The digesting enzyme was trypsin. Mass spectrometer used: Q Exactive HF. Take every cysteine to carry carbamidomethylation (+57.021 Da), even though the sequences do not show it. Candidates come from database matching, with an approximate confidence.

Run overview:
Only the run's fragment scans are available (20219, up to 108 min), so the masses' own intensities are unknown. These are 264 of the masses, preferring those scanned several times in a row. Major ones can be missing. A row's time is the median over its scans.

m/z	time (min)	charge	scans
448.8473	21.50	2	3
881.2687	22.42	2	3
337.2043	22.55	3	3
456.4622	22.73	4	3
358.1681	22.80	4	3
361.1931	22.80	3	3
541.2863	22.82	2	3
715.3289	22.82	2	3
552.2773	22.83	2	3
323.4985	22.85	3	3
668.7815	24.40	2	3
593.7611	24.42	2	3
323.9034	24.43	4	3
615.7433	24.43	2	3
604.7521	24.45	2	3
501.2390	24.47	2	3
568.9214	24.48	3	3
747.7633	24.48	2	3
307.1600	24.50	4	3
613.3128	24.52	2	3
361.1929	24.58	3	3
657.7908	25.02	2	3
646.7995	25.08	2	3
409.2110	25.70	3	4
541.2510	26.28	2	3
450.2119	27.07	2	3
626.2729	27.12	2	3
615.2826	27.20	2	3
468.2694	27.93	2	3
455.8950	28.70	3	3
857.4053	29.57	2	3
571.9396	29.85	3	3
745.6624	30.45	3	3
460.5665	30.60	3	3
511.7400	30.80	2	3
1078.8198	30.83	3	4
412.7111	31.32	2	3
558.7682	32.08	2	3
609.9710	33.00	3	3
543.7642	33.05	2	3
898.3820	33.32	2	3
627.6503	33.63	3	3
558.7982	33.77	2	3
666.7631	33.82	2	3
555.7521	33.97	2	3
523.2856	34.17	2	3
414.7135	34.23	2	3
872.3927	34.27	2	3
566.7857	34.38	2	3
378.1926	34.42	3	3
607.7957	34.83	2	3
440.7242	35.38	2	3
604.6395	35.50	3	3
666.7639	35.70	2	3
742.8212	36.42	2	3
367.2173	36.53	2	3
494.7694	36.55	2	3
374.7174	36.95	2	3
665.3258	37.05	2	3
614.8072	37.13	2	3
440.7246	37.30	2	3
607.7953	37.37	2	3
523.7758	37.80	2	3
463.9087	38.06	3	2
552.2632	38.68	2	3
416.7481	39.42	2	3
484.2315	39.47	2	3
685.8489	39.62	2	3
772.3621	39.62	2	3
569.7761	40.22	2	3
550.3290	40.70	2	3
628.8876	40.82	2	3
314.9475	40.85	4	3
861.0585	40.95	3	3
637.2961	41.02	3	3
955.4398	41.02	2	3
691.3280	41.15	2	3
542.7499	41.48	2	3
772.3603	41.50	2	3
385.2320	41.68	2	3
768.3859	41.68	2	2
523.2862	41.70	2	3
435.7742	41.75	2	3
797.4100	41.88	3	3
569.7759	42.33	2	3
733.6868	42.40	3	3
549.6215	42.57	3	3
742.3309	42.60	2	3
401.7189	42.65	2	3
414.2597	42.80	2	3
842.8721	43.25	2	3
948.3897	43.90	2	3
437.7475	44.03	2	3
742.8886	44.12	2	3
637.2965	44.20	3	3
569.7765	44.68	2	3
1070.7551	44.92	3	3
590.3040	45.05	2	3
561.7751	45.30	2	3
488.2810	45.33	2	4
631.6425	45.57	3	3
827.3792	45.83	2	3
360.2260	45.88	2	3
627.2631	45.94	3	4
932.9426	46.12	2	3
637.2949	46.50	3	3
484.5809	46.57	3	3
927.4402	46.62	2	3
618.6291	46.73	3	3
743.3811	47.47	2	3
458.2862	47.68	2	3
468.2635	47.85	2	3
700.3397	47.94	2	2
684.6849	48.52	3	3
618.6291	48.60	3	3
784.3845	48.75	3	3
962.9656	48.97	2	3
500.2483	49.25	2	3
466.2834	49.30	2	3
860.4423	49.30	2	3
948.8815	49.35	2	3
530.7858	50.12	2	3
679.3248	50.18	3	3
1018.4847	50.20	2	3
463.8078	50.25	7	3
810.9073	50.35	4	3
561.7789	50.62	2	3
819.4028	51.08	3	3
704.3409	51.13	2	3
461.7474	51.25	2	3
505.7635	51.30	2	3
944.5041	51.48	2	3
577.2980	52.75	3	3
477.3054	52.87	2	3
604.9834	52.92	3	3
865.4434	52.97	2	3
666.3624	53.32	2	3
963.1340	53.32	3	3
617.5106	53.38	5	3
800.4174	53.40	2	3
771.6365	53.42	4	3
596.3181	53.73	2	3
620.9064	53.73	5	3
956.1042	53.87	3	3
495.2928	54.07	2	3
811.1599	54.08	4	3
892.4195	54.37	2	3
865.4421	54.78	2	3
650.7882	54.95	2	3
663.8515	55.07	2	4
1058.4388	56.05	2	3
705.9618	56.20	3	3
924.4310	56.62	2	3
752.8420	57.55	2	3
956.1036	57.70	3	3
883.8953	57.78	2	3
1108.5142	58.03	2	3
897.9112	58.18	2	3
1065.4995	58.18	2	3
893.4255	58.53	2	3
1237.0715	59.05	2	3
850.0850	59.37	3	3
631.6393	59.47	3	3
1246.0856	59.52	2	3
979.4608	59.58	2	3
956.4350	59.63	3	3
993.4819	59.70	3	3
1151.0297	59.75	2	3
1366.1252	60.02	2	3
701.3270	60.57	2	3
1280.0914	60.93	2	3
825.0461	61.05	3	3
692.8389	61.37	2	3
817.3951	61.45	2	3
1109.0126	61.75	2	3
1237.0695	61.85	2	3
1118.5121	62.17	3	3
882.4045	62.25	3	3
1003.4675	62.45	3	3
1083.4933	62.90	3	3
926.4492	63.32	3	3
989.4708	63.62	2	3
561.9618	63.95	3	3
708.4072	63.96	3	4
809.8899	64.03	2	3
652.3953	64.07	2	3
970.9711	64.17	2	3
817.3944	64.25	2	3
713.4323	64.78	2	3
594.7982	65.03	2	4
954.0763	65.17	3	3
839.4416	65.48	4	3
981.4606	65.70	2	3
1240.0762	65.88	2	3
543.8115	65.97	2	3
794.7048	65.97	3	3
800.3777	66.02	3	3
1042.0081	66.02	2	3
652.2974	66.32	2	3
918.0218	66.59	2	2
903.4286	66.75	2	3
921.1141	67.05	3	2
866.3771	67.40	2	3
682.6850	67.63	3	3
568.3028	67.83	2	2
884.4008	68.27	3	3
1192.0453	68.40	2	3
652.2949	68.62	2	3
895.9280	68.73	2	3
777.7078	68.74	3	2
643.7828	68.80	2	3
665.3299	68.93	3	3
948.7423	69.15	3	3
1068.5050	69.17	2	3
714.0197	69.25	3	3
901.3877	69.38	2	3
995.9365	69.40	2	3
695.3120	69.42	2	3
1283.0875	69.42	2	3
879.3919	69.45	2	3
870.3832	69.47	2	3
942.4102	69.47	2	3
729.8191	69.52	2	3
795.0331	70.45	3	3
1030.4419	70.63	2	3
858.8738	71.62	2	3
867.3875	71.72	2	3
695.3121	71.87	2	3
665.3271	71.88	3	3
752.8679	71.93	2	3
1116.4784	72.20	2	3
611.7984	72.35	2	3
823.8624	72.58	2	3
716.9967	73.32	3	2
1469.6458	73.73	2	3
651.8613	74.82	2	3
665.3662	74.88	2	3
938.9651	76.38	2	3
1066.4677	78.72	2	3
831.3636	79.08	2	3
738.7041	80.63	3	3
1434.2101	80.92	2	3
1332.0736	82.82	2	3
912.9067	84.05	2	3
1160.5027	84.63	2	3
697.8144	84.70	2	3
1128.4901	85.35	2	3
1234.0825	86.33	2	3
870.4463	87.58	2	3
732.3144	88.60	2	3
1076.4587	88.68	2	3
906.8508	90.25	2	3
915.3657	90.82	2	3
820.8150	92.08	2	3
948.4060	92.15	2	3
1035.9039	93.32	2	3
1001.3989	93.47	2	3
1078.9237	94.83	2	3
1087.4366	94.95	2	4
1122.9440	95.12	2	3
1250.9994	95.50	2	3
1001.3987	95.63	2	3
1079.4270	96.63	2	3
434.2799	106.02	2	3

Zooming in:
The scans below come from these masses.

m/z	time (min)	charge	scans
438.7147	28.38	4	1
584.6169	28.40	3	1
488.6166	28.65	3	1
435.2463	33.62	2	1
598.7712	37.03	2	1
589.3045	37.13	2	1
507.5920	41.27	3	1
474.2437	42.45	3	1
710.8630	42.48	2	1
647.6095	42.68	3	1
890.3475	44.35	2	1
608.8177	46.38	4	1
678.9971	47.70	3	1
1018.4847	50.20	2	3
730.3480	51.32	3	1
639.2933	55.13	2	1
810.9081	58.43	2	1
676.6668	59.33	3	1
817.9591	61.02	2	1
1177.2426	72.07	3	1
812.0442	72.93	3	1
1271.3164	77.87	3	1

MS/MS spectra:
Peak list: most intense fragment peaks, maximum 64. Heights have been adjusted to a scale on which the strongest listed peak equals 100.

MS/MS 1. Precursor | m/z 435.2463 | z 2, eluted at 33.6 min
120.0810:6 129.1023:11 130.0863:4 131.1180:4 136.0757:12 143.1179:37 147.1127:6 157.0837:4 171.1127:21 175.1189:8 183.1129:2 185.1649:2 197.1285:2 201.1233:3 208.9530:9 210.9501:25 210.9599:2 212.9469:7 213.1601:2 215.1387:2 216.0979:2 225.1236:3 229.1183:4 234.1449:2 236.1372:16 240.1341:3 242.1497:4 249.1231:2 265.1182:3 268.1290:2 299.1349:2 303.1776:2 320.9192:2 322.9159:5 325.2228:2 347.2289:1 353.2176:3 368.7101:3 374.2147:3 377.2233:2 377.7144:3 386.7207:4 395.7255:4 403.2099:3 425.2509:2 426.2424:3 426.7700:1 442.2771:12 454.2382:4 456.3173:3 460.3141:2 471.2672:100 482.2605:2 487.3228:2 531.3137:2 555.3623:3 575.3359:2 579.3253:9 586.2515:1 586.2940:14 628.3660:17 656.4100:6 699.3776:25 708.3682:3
Interpreted peaks: 471.2672 is y4, 143.1179 is a2, 699.3776 is y6, 171.1127 is b2, 236.1372 is y4(2+), 586.2940 is y5, 175.1189 is y1, 454.2382 is y4-NH3, 229.1183 is int. LD, 426.2424 is precursor-H2O(2+), 201.1233 is int. LD-CO, 374.2147 is y3, 303.1776 is y2, 185.1649 is int. VL-CO, 213.1601 is int. VL
Leading candidate: AVLDPAQR
Certainty: near certain

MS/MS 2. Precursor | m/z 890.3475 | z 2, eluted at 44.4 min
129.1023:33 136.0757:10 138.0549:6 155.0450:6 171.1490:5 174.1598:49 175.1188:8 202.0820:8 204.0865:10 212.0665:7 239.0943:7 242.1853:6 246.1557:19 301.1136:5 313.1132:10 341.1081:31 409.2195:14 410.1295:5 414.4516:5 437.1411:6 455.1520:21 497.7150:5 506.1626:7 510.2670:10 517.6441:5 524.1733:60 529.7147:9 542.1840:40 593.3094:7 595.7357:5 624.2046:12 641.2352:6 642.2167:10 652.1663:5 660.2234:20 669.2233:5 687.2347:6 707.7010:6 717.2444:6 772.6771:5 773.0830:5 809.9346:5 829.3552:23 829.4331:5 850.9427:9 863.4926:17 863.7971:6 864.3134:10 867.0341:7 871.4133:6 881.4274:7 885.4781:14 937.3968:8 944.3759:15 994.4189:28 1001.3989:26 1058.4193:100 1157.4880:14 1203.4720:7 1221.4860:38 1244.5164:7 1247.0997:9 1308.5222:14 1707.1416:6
Interpreted peaks: -
Leading candidate: no peptide assigned

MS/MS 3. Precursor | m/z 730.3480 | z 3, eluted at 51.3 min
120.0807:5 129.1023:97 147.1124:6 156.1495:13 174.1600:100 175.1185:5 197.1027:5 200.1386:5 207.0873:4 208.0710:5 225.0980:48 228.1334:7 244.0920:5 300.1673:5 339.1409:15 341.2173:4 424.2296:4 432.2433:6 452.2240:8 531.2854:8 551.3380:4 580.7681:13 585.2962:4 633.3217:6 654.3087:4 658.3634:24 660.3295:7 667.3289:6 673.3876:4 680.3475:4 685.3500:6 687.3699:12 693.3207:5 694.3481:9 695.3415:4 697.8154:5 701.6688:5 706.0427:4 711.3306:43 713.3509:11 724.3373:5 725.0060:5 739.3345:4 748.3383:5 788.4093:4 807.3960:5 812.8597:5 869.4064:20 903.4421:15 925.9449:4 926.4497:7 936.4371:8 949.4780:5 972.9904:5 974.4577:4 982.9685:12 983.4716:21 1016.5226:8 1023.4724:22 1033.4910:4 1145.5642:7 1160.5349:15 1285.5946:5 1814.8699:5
Interpreted peaks: -
Leading candidate: none found

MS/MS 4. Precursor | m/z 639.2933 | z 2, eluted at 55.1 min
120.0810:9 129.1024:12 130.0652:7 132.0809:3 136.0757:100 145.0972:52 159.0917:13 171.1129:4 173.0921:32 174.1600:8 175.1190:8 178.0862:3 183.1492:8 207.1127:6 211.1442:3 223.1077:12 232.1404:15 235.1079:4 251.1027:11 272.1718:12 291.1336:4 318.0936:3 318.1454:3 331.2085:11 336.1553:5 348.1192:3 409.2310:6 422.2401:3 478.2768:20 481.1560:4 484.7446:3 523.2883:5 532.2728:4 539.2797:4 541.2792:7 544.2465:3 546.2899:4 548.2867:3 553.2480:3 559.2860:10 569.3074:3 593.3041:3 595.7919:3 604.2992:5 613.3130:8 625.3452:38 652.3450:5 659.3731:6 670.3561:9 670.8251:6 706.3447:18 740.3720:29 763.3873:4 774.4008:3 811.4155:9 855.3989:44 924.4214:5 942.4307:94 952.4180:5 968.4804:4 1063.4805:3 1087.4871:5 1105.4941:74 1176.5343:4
Interpreted peaks: 136.0757 is Y immonium, 942.4307 is y8, 1105.4941 is y9, 145.0972 is a2, 855.3989 is y7, 625.3452 is y5, 173.0921 is b2, 740.3720 is y6, 478.2768 is y4, 232.1404 is y2, 223.1077 is int. YS-CO, 331.2085 is y3, 251.1027 is int. YS, 120.0810 is F immonium, 175.1190 is y1, 207.1127 is int. AY-CO, 336.1553 is b3, 1087.4871 is y9-H2O, 924.4214 is y8-H2O, 481.1560 is int. YSDD, 235.1079 is int. AY, 1176.5343 is y10, 318.0936 is int. SDD, 544.2465 is y9-H2O(2+), 553.2480 is y9(2+), 318.1454 is b3-H2O
Leading candidate: TAYSDDFFVGR
Certainty: near certain

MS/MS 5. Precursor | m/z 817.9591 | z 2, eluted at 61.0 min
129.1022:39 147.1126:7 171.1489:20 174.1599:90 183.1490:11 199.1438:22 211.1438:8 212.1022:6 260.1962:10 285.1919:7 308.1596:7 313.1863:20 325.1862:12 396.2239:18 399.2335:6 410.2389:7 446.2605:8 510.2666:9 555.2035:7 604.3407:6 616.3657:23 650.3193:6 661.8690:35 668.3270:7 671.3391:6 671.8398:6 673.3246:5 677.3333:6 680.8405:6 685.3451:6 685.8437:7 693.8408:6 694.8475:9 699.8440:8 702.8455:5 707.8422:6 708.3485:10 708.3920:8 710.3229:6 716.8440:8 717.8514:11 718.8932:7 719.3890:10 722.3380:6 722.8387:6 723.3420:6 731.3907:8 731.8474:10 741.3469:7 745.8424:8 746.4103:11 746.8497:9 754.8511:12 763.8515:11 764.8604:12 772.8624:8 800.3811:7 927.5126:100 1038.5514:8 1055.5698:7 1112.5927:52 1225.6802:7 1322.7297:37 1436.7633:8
Interpreted peaks: 927.5126 is y9, 1112.5927 is y11, 129.1022 is y1-H2O, 1322.7297 is y13, 661.8690 is y13(2+), 616.3657 is y6, 199.1438 is b2, 171.1489 is a2, 313.1863 is b3, 396.2239 is int. PLGQ, 325.1862 is int. NPL, 183.1490 is int. PL-CO, 719.3890 is y14(2+) iso1, 260.1962 is y2, 1038.5514 is y10-NH3, 211.1438 is int. PL, 731.3907 is y7, 1436.7633 is y14, 446.2605 is y4, 410.2389 is b4, 718.8932 is y14(2+), 1055.5698 is y10, 147.1126 is y1, 1225.6802 is y12, 285.1919 is a3, 604.3407 is y12-H2O(2+), 212.1022 is int. NP
Leading candidate: VVNPLGQPVDGLGEIK
Certainty: near certain

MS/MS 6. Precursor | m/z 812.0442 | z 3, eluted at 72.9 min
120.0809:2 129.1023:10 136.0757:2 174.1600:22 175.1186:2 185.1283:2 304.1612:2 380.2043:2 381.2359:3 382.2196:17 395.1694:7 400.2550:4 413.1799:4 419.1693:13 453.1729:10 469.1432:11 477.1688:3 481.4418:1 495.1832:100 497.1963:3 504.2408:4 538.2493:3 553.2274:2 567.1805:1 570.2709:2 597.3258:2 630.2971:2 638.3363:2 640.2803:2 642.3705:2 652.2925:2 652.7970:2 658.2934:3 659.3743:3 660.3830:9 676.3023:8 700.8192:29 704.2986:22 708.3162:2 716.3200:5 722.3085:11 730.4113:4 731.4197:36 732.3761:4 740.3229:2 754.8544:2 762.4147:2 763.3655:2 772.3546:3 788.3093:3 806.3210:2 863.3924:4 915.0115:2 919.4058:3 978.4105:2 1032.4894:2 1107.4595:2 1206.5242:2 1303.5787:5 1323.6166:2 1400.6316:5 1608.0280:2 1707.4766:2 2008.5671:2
Interpreted peaks: 700.8192 is y12(2+), 716.3200 is y6, 1400.6316 is y12, 1303.5787 is y11, 504.2408 is y4, 863.3924 is y7, 919.4058 is b8, 788.3093 is b7-H2O, 1107.4595 is y9, 652.7970 is y11(2+) iso1, 175.1186 is y1, 806.3210 is b7, 304.1612 is y2, 120.0809 is F immonium, 1032.4894 is b9, 1206.5242 is y10, 652.2925 is y11(2+), 978.4105 is y8
Leading candidate: ESIM(+15.99)EEALLPPVEDFPDAEER via the M+2 peak
Certainty: near certain

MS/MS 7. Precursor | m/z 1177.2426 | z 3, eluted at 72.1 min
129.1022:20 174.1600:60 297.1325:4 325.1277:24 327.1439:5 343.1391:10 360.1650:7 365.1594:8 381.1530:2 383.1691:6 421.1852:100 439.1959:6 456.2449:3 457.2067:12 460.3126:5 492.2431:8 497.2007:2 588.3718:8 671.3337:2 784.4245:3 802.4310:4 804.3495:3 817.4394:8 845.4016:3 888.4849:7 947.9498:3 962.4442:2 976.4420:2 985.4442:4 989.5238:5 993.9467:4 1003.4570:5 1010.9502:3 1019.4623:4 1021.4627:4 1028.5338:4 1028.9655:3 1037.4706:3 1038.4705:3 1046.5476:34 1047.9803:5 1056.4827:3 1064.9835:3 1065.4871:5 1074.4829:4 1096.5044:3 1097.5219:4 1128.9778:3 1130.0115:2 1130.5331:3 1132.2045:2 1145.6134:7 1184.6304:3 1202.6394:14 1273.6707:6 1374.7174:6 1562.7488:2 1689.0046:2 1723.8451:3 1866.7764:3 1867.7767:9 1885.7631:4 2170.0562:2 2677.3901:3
Interpreted peaks: 1046.5476 is y11, 129.1022 is y1-H2O, 1202.6394 is y13, 817.4394 is y8, 588.3718 is y6, 888.4849 is y9, 1145.6134 is y12, 1273.6707 is y14, 1374.7174 is y15, 460.3126 is y4, 989.5238 is y10, 1028.5338 is y11-H2O, 802.4310 is b8, 784.4245 is b8-H2O, 1723.8451 is y18, 1130.5331 is b12-H2O, 456.2449 is b5-H2O, 1184.6304 is y13-H2O, 671.3337 is b7-H2O, 1562.7488 is b16
Leading candidate: LSSSVSQLSDGSTELASGVADYTAGVGTANDGASLLK via the M+1 peak
Certainty: very likely

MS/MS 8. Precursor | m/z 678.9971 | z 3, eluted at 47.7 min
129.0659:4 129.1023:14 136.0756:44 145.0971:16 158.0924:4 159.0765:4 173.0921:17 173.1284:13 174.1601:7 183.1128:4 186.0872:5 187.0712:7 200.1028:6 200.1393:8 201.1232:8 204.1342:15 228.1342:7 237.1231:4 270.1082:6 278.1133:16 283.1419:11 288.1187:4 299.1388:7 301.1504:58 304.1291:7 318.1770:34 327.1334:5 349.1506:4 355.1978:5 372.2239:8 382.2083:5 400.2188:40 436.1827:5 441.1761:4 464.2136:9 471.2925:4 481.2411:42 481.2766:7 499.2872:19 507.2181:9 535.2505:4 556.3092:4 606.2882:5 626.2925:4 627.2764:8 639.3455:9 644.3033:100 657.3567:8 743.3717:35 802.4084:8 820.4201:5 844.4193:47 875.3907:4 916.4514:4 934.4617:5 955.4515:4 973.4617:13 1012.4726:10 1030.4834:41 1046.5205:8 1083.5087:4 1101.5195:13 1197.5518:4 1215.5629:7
Interpreted peaks: 644.3033 is y5, 301.1504 is b3, 844.4193 is y7, 136.0756 is Y immonium, 481.2411 is y4, 1030.4834 is y9, 400.2188 is b4, 743.3717 is y6, 318.1770 is y3, 499.2872 is b5, 173.0921 is b2, 145.0971 is a2, 278.1133 is int. YN, 204.1342 is y2, 129.1023 is y1-H2O, 1101.5195 is y10, 973.4617 is y8, 173.1284 is int. TV-CO, 283.1419 is b3-H2O, 1012.4726 is y9-H2O, 464.2136 is y4-NH3, 639.3455 is b7-H2O, 201.1232 is int. TV, 627.2764 is y5-NH3, 372.2239 is a4, 657.3567 is b7, 200.1393 is int. QV-CO, 802.4084 is b8-H2O, 228.1342 is int. QV, 1215.5629 is y11, 299.1388 is int. YY-CO, 187.0712 is int. GE, 481.2766 is b5-H2O, 200.1028 is int. AQ, 270.1082 is int. GET-H2O, 186.0872 is int. NA, 382.2083 is b4-H2O, 820.4201 is b8, 327.1334 is int. YY, 436.1827 is int. GTYN, 934.4617 is b9, 129.0659 is int. AG, 471.2925 is a5, 183.1128 is int. TV-H2O, 556.3092 is b6, 158.0924 is int. NA-CO, 288.1187 is int. GET, 1083.5087 is y10-H2O, 1197.5518 is y11-H2O, 349.1506 is int. YNA, 159.0765 is int. GT, 955.4515 is y8-H2O, 441.1761 is int. YYN, 916.4514 is b9-H2O
Leading candidate: TAQVVGTYNAGETVYYNGK
Certainty: near certain

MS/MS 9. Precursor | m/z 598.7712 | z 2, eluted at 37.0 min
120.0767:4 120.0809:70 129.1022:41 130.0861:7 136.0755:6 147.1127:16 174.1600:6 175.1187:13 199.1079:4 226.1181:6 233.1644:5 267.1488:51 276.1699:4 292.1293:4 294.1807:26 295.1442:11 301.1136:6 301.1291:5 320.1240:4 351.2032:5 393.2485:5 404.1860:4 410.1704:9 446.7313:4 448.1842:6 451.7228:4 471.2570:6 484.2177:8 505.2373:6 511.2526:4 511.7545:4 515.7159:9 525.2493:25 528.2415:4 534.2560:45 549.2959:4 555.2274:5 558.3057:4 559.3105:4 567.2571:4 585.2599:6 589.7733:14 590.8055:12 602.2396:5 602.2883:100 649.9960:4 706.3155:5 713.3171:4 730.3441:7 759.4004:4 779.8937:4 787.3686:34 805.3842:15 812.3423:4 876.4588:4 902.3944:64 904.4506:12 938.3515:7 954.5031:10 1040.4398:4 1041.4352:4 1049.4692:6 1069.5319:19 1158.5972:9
Interpreted peaks: 602.2883 is y5, 120.0809 is F immonium, 902.3944 is y8, 267.1488 is a2, 787.3686 is y7, 175.1187 is y1, 295.1442 is b2, 410.1704 is b3, 730.3441 is y6, 301.1136 is int. DGQ, 505.2373 is y4, 585.2599 is y5-NH3, 226.1181 is int. QP, 448.1842 is int. FDGQ, 1049.4692 is y9, 320.1240 is int. FDG, 713.3171 is y6-NH3
Leading candidate: FFDGQPSNER
Certainty: near certain

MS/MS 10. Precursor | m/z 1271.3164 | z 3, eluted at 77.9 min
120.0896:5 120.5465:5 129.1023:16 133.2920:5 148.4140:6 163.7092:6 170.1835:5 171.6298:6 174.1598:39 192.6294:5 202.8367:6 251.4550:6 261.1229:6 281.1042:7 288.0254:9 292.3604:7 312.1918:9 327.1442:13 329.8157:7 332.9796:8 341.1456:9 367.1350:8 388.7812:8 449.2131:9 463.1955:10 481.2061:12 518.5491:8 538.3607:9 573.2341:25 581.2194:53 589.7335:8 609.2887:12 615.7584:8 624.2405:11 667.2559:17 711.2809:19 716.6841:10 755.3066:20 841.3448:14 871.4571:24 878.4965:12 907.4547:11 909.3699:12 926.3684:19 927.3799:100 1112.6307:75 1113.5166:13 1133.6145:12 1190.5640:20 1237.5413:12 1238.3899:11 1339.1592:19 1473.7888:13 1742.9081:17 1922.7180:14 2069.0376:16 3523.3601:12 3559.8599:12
Interpreted peaks: -
Leading candidate: unassigned

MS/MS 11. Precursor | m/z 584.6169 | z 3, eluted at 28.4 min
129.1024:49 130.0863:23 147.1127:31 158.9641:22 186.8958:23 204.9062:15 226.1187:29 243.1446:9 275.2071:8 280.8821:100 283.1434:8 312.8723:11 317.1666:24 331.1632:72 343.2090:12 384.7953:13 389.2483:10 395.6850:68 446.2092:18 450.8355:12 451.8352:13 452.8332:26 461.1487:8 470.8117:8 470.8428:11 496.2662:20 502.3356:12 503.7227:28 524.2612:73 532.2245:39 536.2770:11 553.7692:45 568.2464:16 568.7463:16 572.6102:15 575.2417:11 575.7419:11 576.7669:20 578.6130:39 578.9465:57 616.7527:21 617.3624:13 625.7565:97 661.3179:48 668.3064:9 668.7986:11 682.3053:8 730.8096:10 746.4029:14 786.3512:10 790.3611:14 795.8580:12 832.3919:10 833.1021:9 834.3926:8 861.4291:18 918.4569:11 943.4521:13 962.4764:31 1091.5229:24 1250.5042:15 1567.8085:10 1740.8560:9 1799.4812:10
Interpreted peaks: 625.7565 is b10(2+), 524.2612 is b4, 331.1632 is b5(2+), 395.6850 is b6(2+), 578.9465 is precursor-NH3(3+), 129.1024 is y1-H2O, 661.3179 is b5, 578.6130 is precursor-H2O(3+), 147.1127 is y1, 962.4764 is y8, 503.7227 is b8(2+), 1091.5229 is y9, 130.0863 is y1-NH3, 616.7527 is b10-H2O(2+), 496.2662 is a4, 446.2092 is b7(2+), 861.4291 is y7, 568.7463 is b9(2+) iso1, 568.2464 is b9(2+), 1250.5042 is b10, 790.3611 is b6, 746.4029 is y6, 617.3624 is y5, 502.3356 is y4, 730.8096 is b12-NH3(2+), 389.2483 is y3, 243.1446 is int. NK, 682.3053 is b11(2+), 275.2071 is y2, 461.1487 is int. TDED
Leading candidate: RGYFHETDEDINKK
Certainty: near certain

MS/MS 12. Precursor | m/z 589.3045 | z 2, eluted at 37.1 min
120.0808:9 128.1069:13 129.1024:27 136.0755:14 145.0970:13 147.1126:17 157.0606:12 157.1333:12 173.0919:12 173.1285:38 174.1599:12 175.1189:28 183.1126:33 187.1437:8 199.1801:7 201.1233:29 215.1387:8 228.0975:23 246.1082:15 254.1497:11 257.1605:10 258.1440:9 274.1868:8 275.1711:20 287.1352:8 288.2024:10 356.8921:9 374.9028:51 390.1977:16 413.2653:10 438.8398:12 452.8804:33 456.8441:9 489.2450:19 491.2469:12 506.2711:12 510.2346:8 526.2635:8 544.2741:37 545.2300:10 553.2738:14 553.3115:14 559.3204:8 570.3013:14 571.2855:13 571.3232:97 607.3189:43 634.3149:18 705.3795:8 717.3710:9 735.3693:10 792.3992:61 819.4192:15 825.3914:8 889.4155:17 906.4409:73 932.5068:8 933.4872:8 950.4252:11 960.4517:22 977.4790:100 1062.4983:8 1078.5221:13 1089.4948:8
Interpreted peaks: 977.4790 is y8, 906.4409 is y7, 792.3992 is y6, 607.3189 is y4, 173.1285 is a2, 183.1126 is b2-H2O, 201.1233 is b2, 175.1189 is y1, 960.4517 is y8-NH3, 489.2450 is y8(2+), 889.4155 is y7-NH3, 553.2738 is b6-H2O, 571.2855 is b6, 1078.5221 is y9, 145.0970 is int. TA-CO, 506.2711 is y3, 173.0919 is int. TA, 254.1497 is b3-H2O, 288.2024 is y2, 717.3710 is y5-H2O, 287.1352 is int. TAN
Leading candidate: VTANGQTW(+31.99)LR
Certainty: very likely

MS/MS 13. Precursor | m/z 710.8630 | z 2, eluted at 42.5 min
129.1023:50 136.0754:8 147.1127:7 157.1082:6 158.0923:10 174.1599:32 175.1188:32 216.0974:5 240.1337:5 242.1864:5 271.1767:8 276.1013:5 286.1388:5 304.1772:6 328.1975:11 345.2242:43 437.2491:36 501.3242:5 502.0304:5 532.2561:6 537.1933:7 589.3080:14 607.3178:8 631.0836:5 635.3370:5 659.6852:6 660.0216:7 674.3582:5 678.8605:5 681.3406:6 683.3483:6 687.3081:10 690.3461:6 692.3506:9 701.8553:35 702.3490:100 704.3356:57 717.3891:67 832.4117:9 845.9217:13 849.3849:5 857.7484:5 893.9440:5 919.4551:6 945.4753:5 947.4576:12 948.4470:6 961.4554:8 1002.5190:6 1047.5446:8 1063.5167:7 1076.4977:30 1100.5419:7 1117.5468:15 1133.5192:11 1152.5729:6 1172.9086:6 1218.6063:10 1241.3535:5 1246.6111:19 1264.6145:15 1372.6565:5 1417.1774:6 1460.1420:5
Interpreted peaks: 702.3490 is precursor-NH3(2+), 717.3891 is y7, 704.3356 is b6, 345.2242 is y3, 701.8553 is precursor-H2O(2+), 175.1188 is y1, 1076.4977 is b10, 1246.6111 is b12, 1264.6145 is y12, 1117.5468 is y11, 589.3080 is b5, 947.4576 is b9, 1133.5192 is b11, 328.1975 is y3-NH3, 1218.6063 is a12, 687.3081 is b6-NH3, 158.0923 is y1-NH3, 832.4117 is y8, 271.1767 is y2-NH3, 961.4554 is y9, 157.1082 is y1-H2O, 304.1772 is b2, 286.1388 is int. GVE
Leading candidate: RFGVEDGSVEGLR
Certainty: near certain

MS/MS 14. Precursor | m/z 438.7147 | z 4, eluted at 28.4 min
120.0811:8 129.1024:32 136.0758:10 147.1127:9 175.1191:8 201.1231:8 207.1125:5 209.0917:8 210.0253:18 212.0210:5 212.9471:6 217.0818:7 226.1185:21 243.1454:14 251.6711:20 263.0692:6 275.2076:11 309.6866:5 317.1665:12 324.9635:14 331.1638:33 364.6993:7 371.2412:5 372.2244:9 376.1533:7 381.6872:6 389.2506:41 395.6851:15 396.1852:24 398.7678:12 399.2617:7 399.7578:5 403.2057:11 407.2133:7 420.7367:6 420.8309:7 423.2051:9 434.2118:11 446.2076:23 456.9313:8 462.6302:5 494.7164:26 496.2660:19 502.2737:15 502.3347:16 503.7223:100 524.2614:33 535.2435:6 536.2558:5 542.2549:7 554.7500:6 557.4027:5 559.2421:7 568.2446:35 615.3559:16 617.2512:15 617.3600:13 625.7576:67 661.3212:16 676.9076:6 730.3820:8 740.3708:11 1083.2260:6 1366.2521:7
Same neutral mass as scan 11, at another charge and at about the same time. Recurring here: that scan's b8(2+), b9(2+), b10(2+), y1, y2, y3, y4 and y5.
Interpreted peaks: 503.7223 is b8(2+), 625.7576 is b10(2+), 389.2506 is y3, 568.2446 is b9(2+), 524.2614 is b4, 331.1638 is b5(2+), 129.1024 is y1-H2O, 494.7164 is b8-H2O(2+), 446.2076 is b7(2+), 251.6711 is y4(2+), 496.2660 is a4, 502.3347 is y4, 661.3212 is b5, 395.6851 is b6(2+), 243.1454 is int. NK, 617.3600 is y5, 434.2118 is precursor-H2O(4+), 275.2076 is y2, 136.0758 is Y immonium, 372.2244 is y3-NH3, 147.1127 is y1, 120.0811 is F immonium, 559.2421 is b9-H2O(2+), 217.0818 is int. TD, 364.6993 is y6-H2O(2+), 371.2412 is y3-H2O
Leading candidate: RGYFHETDEDINKK
Certainty: near certain

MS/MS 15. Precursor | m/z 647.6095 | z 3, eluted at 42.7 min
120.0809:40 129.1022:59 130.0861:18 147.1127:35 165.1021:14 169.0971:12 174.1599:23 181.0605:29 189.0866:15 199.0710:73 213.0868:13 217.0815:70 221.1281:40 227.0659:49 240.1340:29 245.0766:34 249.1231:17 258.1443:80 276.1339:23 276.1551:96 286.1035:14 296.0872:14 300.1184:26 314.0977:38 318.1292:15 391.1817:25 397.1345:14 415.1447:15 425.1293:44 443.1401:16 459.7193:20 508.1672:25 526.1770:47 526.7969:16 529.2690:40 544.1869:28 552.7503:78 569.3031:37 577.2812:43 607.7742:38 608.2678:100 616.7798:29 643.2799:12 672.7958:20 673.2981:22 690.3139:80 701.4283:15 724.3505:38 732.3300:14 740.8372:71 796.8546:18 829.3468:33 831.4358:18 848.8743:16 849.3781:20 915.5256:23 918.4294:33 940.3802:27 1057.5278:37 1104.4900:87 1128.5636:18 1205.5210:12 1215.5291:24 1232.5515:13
Interpreted peaks: 608.2678 is y11-NH3(2+), 276.1551 is y2, 1104.4900 is y10, 690.3139 is y12(2+), 258.1443 is y2-H2O, 552.7503 is y10(2+), 740.8372 is y13(2+), 217.0815 is a2, 129.1022 is y1-H2O, 227.0659 is b2-H2O, 577.2812 is y5, 221.1281 is int. TF-CO, 120.0809 is F immonium, 314.0977 is b3-H2O, 607.7742 is y11-H2O(2+), 724.3505 is y6, 147.1127 is y1, 245.0766 is b2, 918.4294 is y8, 616.7798 is y11(2+), 544.1869 is b5-H2O, 300.1184 is int. SET-H2O, 391.1817 is y3, 1215.5291 is y11-NH3, 276.1339 is int. FQ, 849.3781 is y15(2+) iso1, 459.7193 is y8(2+), 130.0861 is y1-NH3, 249.1231 is int. TF, 848.8743 is y15(2+), 443.1401 is b4-H2O, 318.1292 is int. SET, 732.3300 is y13-NH3(2+), 1232.5515 is y11
Leading candidate: EDSETFQGEGHFSVDEK
Certainty: near certain

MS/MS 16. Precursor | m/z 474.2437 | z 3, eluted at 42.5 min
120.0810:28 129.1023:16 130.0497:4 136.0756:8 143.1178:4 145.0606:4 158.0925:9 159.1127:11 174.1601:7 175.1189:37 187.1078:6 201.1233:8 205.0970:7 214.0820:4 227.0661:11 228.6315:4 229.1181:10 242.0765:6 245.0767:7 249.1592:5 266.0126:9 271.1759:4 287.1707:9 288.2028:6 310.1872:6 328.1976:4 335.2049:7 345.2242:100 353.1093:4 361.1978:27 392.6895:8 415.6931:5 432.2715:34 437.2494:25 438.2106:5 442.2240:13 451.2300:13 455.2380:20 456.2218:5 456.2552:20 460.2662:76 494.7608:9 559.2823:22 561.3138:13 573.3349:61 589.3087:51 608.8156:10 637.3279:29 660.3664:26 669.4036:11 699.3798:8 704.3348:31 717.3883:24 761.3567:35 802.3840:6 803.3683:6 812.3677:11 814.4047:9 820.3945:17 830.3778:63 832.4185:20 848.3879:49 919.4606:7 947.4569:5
The same neutral mass as scan 13, in a different charge state and at about the same time. The peaks in common include scan 13's b5, b6, b9, y1, y3, y7 and y8.
Interpreted peaks: 345.2242 is y3, 460.2662 is b4, 830.3778 is b8-H2O, 573.3349 is y5, 589.3087 is b5, 848.3879 is b8, 175.1189 is y1, 761.3567 is b7, 432.2715 is a4, 704.3348 is b6, 120.0810 is F immonium, 361.1978 is b3, 660.3664 is y6, 717.3883 is y7, 559.2823 is y11(2+), 456.2552 is y4-H2O, 832.4185 is y8, 820.3945 is a8, 561.3138 is a5, 227.0661 is int. ED-H2O, 159.1127 is int. SV-CO, 229.1181 is int. VE, 158.0925 is y1-NH3, 814.4047 is y8-H2O, 287.1707 is y5(2+), 201.1233 is int. VE-CO, 699.3798 is y7-H2O, 205.0970 is int. FG, 919.4606 is a9, 245.0767 is int. ED, 187.1078 is int. SV, 288.2028 is y2, 415.6931 is b8-H2O(2+), 947.4569 is b9, 328.1976 is y3-NH3, 271.1759 is y2-NH3, 228.6315 is y4-H2O(2+), 145.0606 is int. GS
Leading candidate: RFGVEDGSVEGLR
Certainty: near certain

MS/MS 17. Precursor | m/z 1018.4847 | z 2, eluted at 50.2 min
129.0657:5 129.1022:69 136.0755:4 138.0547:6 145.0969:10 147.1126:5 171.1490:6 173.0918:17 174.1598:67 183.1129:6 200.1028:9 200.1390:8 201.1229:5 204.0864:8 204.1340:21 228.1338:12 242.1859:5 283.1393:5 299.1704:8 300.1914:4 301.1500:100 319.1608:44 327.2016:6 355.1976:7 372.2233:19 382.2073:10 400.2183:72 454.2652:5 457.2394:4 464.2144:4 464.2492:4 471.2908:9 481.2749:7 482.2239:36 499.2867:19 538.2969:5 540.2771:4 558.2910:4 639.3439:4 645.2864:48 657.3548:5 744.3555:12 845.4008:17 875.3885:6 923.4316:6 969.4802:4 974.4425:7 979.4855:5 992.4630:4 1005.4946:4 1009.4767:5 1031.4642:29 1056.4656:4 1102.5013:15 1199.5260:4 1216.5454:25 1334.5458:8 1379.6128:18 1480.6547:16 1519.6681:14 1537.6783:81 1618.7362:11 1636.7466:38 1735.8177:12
Relative to scan 8, this peptide measures about 0.99 Da heavier. The peaks in common include that scan's b2, b3, b4, b5, b7 and y2. Moved by the same mass: that scan's y3 to 319.1608, y4 to 482.2239, y5 to 645.2864, y6 to 744.3555, y7 to 845.4008.
Interpreted peaks: 301.1500 is b3, 1537.6783 is y14, 400.2183 is b4, 129.1022 is y1-H2O, 645.2864 is y5, 319.1608 is y3, 1636.7466 is y15, 482.2239 is y4, 1031.4642 is y9, 1216.5454 is y11, 204.1340 is y2, 499.2867 is b5, 372.2233 is a4, 1379.6128 is y12, 845.4008 is y7, 173.0918 is b2, 1480.6547 is y13, 1102.5013 is y10, 1519.6681 is y14-H2O, 744.3555 is y6, 228.1338 is int. QV, 1735.8177 is y16, 1618.7362 is y15-H2O, 145.0969 is a2, 382.2073 is b4-H2O, 471.2908 is a5, 200.1028 is int. AQ, 200.1390 is int. QV-CO, 299.1704 is int. AQV, 974.4425 is y8, 481.2749 is b5-H2O, 327.2016 is int. QVV, 923.4316 is y17-H2O(2+), 183.1129 is int. TV-H2O, 283.1393 is b3-H2O, 129.0657 is int. AG, 657.3548 is b7, 538.2969 is b6-H2O, 1009.4767 is precursor-H2O(2+), 147.1126 is y1, 201.1229 is int. TV, 1005.4946 is b10, 1199.5260 is y11-NH3, 639.3439 is b7-H2O, 136.0755 is Y immonium, 464.2144 is y4-H2O
Leading candidate: TAQVVGTYNAGETVYYN(+0.98)GK
Certainty: near certain

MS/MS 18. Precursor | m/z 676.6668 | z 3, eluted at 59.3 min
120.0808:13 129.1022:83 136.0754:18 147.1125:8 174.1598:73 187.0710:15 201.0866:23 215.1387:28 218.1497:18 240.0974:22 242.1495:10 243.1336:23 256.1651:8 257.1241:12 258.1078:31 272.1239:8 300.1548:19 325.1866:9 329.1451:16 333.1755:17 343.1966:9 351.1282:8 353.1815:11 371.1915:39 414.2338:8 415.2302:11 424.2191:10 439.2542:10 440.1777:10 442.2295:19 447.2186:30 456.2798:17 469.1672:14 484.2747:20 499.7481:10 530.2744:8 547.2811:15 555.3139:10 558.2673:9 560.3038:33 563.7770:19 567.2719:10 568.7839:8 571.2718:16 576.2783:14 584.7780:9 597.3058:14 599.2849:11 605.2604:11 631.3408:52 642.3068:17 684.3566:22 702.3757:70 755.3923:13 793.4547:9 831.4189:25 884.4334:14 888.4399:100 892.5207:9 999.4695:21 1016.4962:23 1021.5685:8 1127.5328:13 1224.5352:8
Interpreted peaks: 888.4399 is y9, 129.1022 is y1-H2O, 702.3757 is y7, 631.3408 is y6, 371.1915 is b4, 560.3038 is y5, 258.1078 is int. EQ, 447.2186 is y4, 215.1387 is a2, 831.4189 is y8, 1016.4962 is y10, 201.0866 is int. AE, 243.1336 is b2, 240.0974 is int. EQ-H2O, 684.3566 is b7, 999.4695 is y10-NH3, 484.2747 is b5, 300.1548 is b3, 563.7770 is y11-H2O(2+), 218.1497 is y2, 333.1755 is y3, 456.2798 is a5, 329.1451 is int. AEQ, 187.0710 is int. EG, 884.4334 is b9, 755.3923 is b8, 1127.5328 is y11-NH3, 257.1241 is int. QQ, 353.1815 is b4-H2O, 242.1495 is int. GAI, 555.3139 is b6, 499.7481 is y10-H2O(2+), 343.1966 is a4, 256.1651 is int. AIA, 147.1125 is y1, 272.1239 is int. AEA
Leading candidate: LEGAIAEAEQQGEAALNDAK
Certainty: near certain

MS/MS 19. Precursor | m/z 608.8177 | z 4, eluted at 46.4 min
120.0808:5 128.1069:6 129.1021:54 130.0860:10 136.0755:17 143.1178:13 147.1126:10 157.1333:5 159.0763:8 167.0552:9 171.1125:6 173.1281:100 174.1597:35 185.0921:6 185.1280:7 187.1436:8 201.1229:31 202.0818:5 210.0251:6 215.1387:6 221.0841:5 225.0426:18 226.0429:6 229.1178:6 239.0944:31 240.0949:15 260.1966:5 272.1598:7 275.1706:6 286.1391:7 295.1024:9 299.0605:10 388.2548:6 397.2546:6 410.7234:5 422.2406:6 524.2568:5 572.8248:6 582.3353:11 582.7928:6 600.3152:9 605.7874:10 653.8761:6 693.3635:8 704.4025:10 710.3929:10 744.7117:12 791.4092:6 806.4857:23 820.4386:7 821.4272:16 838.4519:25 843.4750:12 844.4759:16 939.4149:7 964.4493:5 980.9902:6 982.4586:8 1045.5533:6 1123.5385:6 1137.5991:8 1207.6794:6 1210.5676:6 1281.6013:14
Interpreted peaks: 173.1281 is a2, 129.1021 is y1-H2O, 201.1229 is b2, 838.4519 is y7, 821.4272 is y7-NH3, 744.7117 is y21(3+), 582.3353 is y5, 710.3929 is y6, 130.0860 is y1-NH3, 147.1126 is y1, 1137.5991 is y10, 693.3635 is y6-NH3, 272.1598 is int. SAI, 397.2546 is y3, 980.9902 is y18(2+), 260.1966 is y2
Leading candidate: TVSAIAADHNTTIDAIQQANHLK
Certainty: very likely

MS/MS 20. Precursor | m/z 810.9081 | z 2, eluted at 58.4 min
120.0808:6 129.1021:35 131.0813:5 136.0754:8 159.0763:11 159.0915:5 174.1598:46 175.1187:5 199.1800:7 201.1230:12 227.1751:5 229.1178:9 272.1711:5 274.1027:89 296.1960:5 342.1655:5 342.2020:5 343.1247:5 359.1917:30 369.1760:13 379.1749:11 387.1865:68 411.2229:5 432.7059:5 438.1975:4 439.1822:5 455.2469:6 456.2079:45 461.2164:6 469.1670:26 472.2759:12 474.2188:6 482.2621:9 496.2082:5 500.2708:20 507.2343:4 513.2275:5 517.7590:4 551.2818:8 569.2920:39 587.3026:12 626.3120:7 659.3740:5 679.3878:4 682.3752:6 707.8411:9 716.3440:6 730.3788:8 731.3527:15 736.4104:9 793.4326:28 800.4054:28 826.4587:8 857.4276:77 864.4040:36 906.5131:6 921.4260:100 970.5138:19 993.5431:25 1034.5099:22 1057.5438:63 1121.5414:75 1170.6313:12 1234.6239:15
Interpreted peaks: 921.4260 is y8, 274.1027 is b3, 857.4276 is y8-CH4SO, 1121.5414 is y10, 387.1865 is b4, 1057.5438 is y10-CH4SO, 569.2920 is b6-H2O, 864.4040 is y7, 359.1917 is a4, 800.4054 is y7-CH4SO, 1034.5099 is y9, 500.2708 is b5, 970.5138 is y9-CH4SO, 1234.6239 is y11, 369.1760 is b4-H2O, 587.3026 is b6, 201.1230 is int. IS, 1170.6313 is y11-CH4SO, 472.2759 is a5, 159.0763 is b2, 379.1749 is y3, 482.2621 is b5-H2O, 229.1178 is int. DL, 199.1800 is int. LI-CO, 461.2164 is y8(2+), 682.3752 is b7-H2O, 175.1187 is y1, 432.7059 is y7(2+), 342.2020 is int. DLI, 131.0813 is a2, 227.1751 is int. LI, 507.2343 is y4, 517.7590 is y9(2+)
Leading candidate: SADLISIGPM(+15.99)LQGM(+15.99)R
Certainty: near certain

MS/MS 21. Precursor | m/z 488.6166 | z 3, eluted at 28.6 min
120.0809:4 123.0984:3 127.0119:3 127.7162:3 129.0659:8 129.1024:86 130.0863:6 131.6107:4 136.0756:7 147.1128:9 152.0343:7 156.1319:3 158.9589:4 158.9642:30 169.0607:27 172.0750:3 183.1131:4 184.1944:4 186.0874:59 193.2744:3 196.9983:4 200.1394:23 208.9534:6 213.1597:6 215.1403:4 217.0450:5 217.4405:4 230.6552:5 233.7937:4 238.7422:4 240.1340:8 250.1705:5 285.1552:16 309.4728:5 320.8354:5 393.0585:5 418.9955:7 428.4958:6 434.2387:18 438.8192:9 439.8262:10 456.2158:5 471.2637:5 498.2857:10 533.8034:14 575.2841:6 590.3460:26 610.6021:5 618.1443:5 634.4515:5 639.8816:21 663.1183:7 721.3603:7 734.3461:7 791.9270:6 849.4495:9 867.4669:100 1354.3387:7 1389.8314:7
Interpreted peaks: 867.4669 is y8, 129.1024 is y1-H2O, 186.0874 is b2, 169.0607 is b2-NH3, 590.3460 is y11(2+), 200.1394 is int. AK, 639.8816 is y12(2+), 434.2387 is y8(2+), 285.1552 is b3, 533.8034 is y10(2+), 498.2857 is y9(2+), 147.1128 is y1, 130.0863 is y1-NH3, 213.1597 is int. VL
Leading candidate: GQVLAKPGSIQTHK
Certainty: toss-up
Also possible: GQVLAKPGSLQTHK (toss-up)
I/L variants: identical fragment masses.

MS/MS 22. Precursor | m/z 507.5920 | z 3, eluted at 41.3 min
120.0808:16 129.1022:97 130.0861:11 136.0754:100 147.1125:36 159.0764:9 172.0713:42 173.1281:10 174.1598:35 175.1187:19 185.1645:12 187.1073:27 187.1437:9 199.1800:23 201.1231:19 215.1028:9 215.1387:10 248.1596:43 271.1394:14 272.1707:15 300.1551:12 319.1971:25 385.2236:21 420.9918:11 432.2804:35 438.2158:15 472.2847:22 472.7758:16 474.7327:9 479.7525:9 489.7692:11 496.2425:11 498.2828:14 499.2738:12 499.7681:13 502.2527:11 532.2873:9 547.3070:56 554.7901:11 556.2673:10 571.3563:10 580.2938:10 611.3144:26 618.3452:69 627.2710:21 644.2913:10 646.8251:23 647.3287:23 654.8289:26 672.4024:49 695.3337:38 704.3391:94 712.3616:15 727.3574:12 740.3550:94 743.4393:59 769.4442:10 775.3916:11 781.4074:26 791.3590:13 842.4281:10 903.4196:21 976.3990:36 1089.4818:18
Interpreted peaks: 136.0754 is Y immonium, 129.1022 is y1-H2O, 740.3550 is b6, 704.3391 is y12(2+), 618.3452 is y6, 547.3070 is y5, 248.1596 is y2, 695.3337 is y12-H2O(2+), 147.1125 is y1, 432.2804 is y4, 611.3144 is b5, 781.4074 is y7, 319.1971 is y3, 647.3287 is y11(2+) iso1, 646.8251 is y11(2+), 903.4196 is b7, 201.1231 is a2, 1089.4818 is b9, 712.3616 is a6, 300.1551 is int. ADI, 130.0861 is y1-NH3
Leading candidate: IDRPEEYADIATK
Certainty: near certain

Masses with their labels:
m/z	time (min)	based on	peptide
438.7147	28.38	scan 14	RGYFHETDEDINKK
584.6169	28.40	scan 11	RGYFHETDEDINKK
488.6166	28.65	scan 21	GQVLAKPGSIQTHK (I or L uncertain)
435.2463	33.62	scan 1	AVLDPAQR
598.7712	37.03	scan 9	FFDGQPSNER
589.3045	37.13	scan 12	VTANGQTW(+31.99)LR
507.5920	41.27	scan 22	IDRPEEYADIATK
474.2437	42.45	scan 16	RFGVEDGSVEGLR
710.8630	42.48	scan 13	RFGVEDGSVEGLR
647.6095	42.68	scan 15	EDSETFQGEGHFSVDEK
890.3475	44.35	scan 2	unassigned
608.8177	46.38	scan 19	TVSAIAADHNTTIDAIQQANHLK
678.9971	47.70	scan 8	TAQVVGTYNAGETVYYNGK
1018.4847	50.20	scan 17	TAQVVGTYNAGETVYYN(+0.98)GK
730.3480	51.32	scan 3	unassigned
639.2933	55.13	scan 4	TAYSDDFFVGR
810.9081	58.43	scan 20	SADLISIGPM(+15.99)LQGM(+15.99)R
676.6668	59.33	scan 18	LEGAIAEAEQQGEAALNDAK
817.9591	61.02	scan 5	VVNPLGQPVDGLGEIK
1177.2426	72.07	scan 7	LSSSVSQLSDGSTELASGVADYTAGVGTANDGASLLK via the M+1 peak
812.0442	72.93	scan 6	ESIM(+15.99)EEALLPPVEDFPDAEER via the M+2 peak
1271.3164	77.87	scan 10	unassigned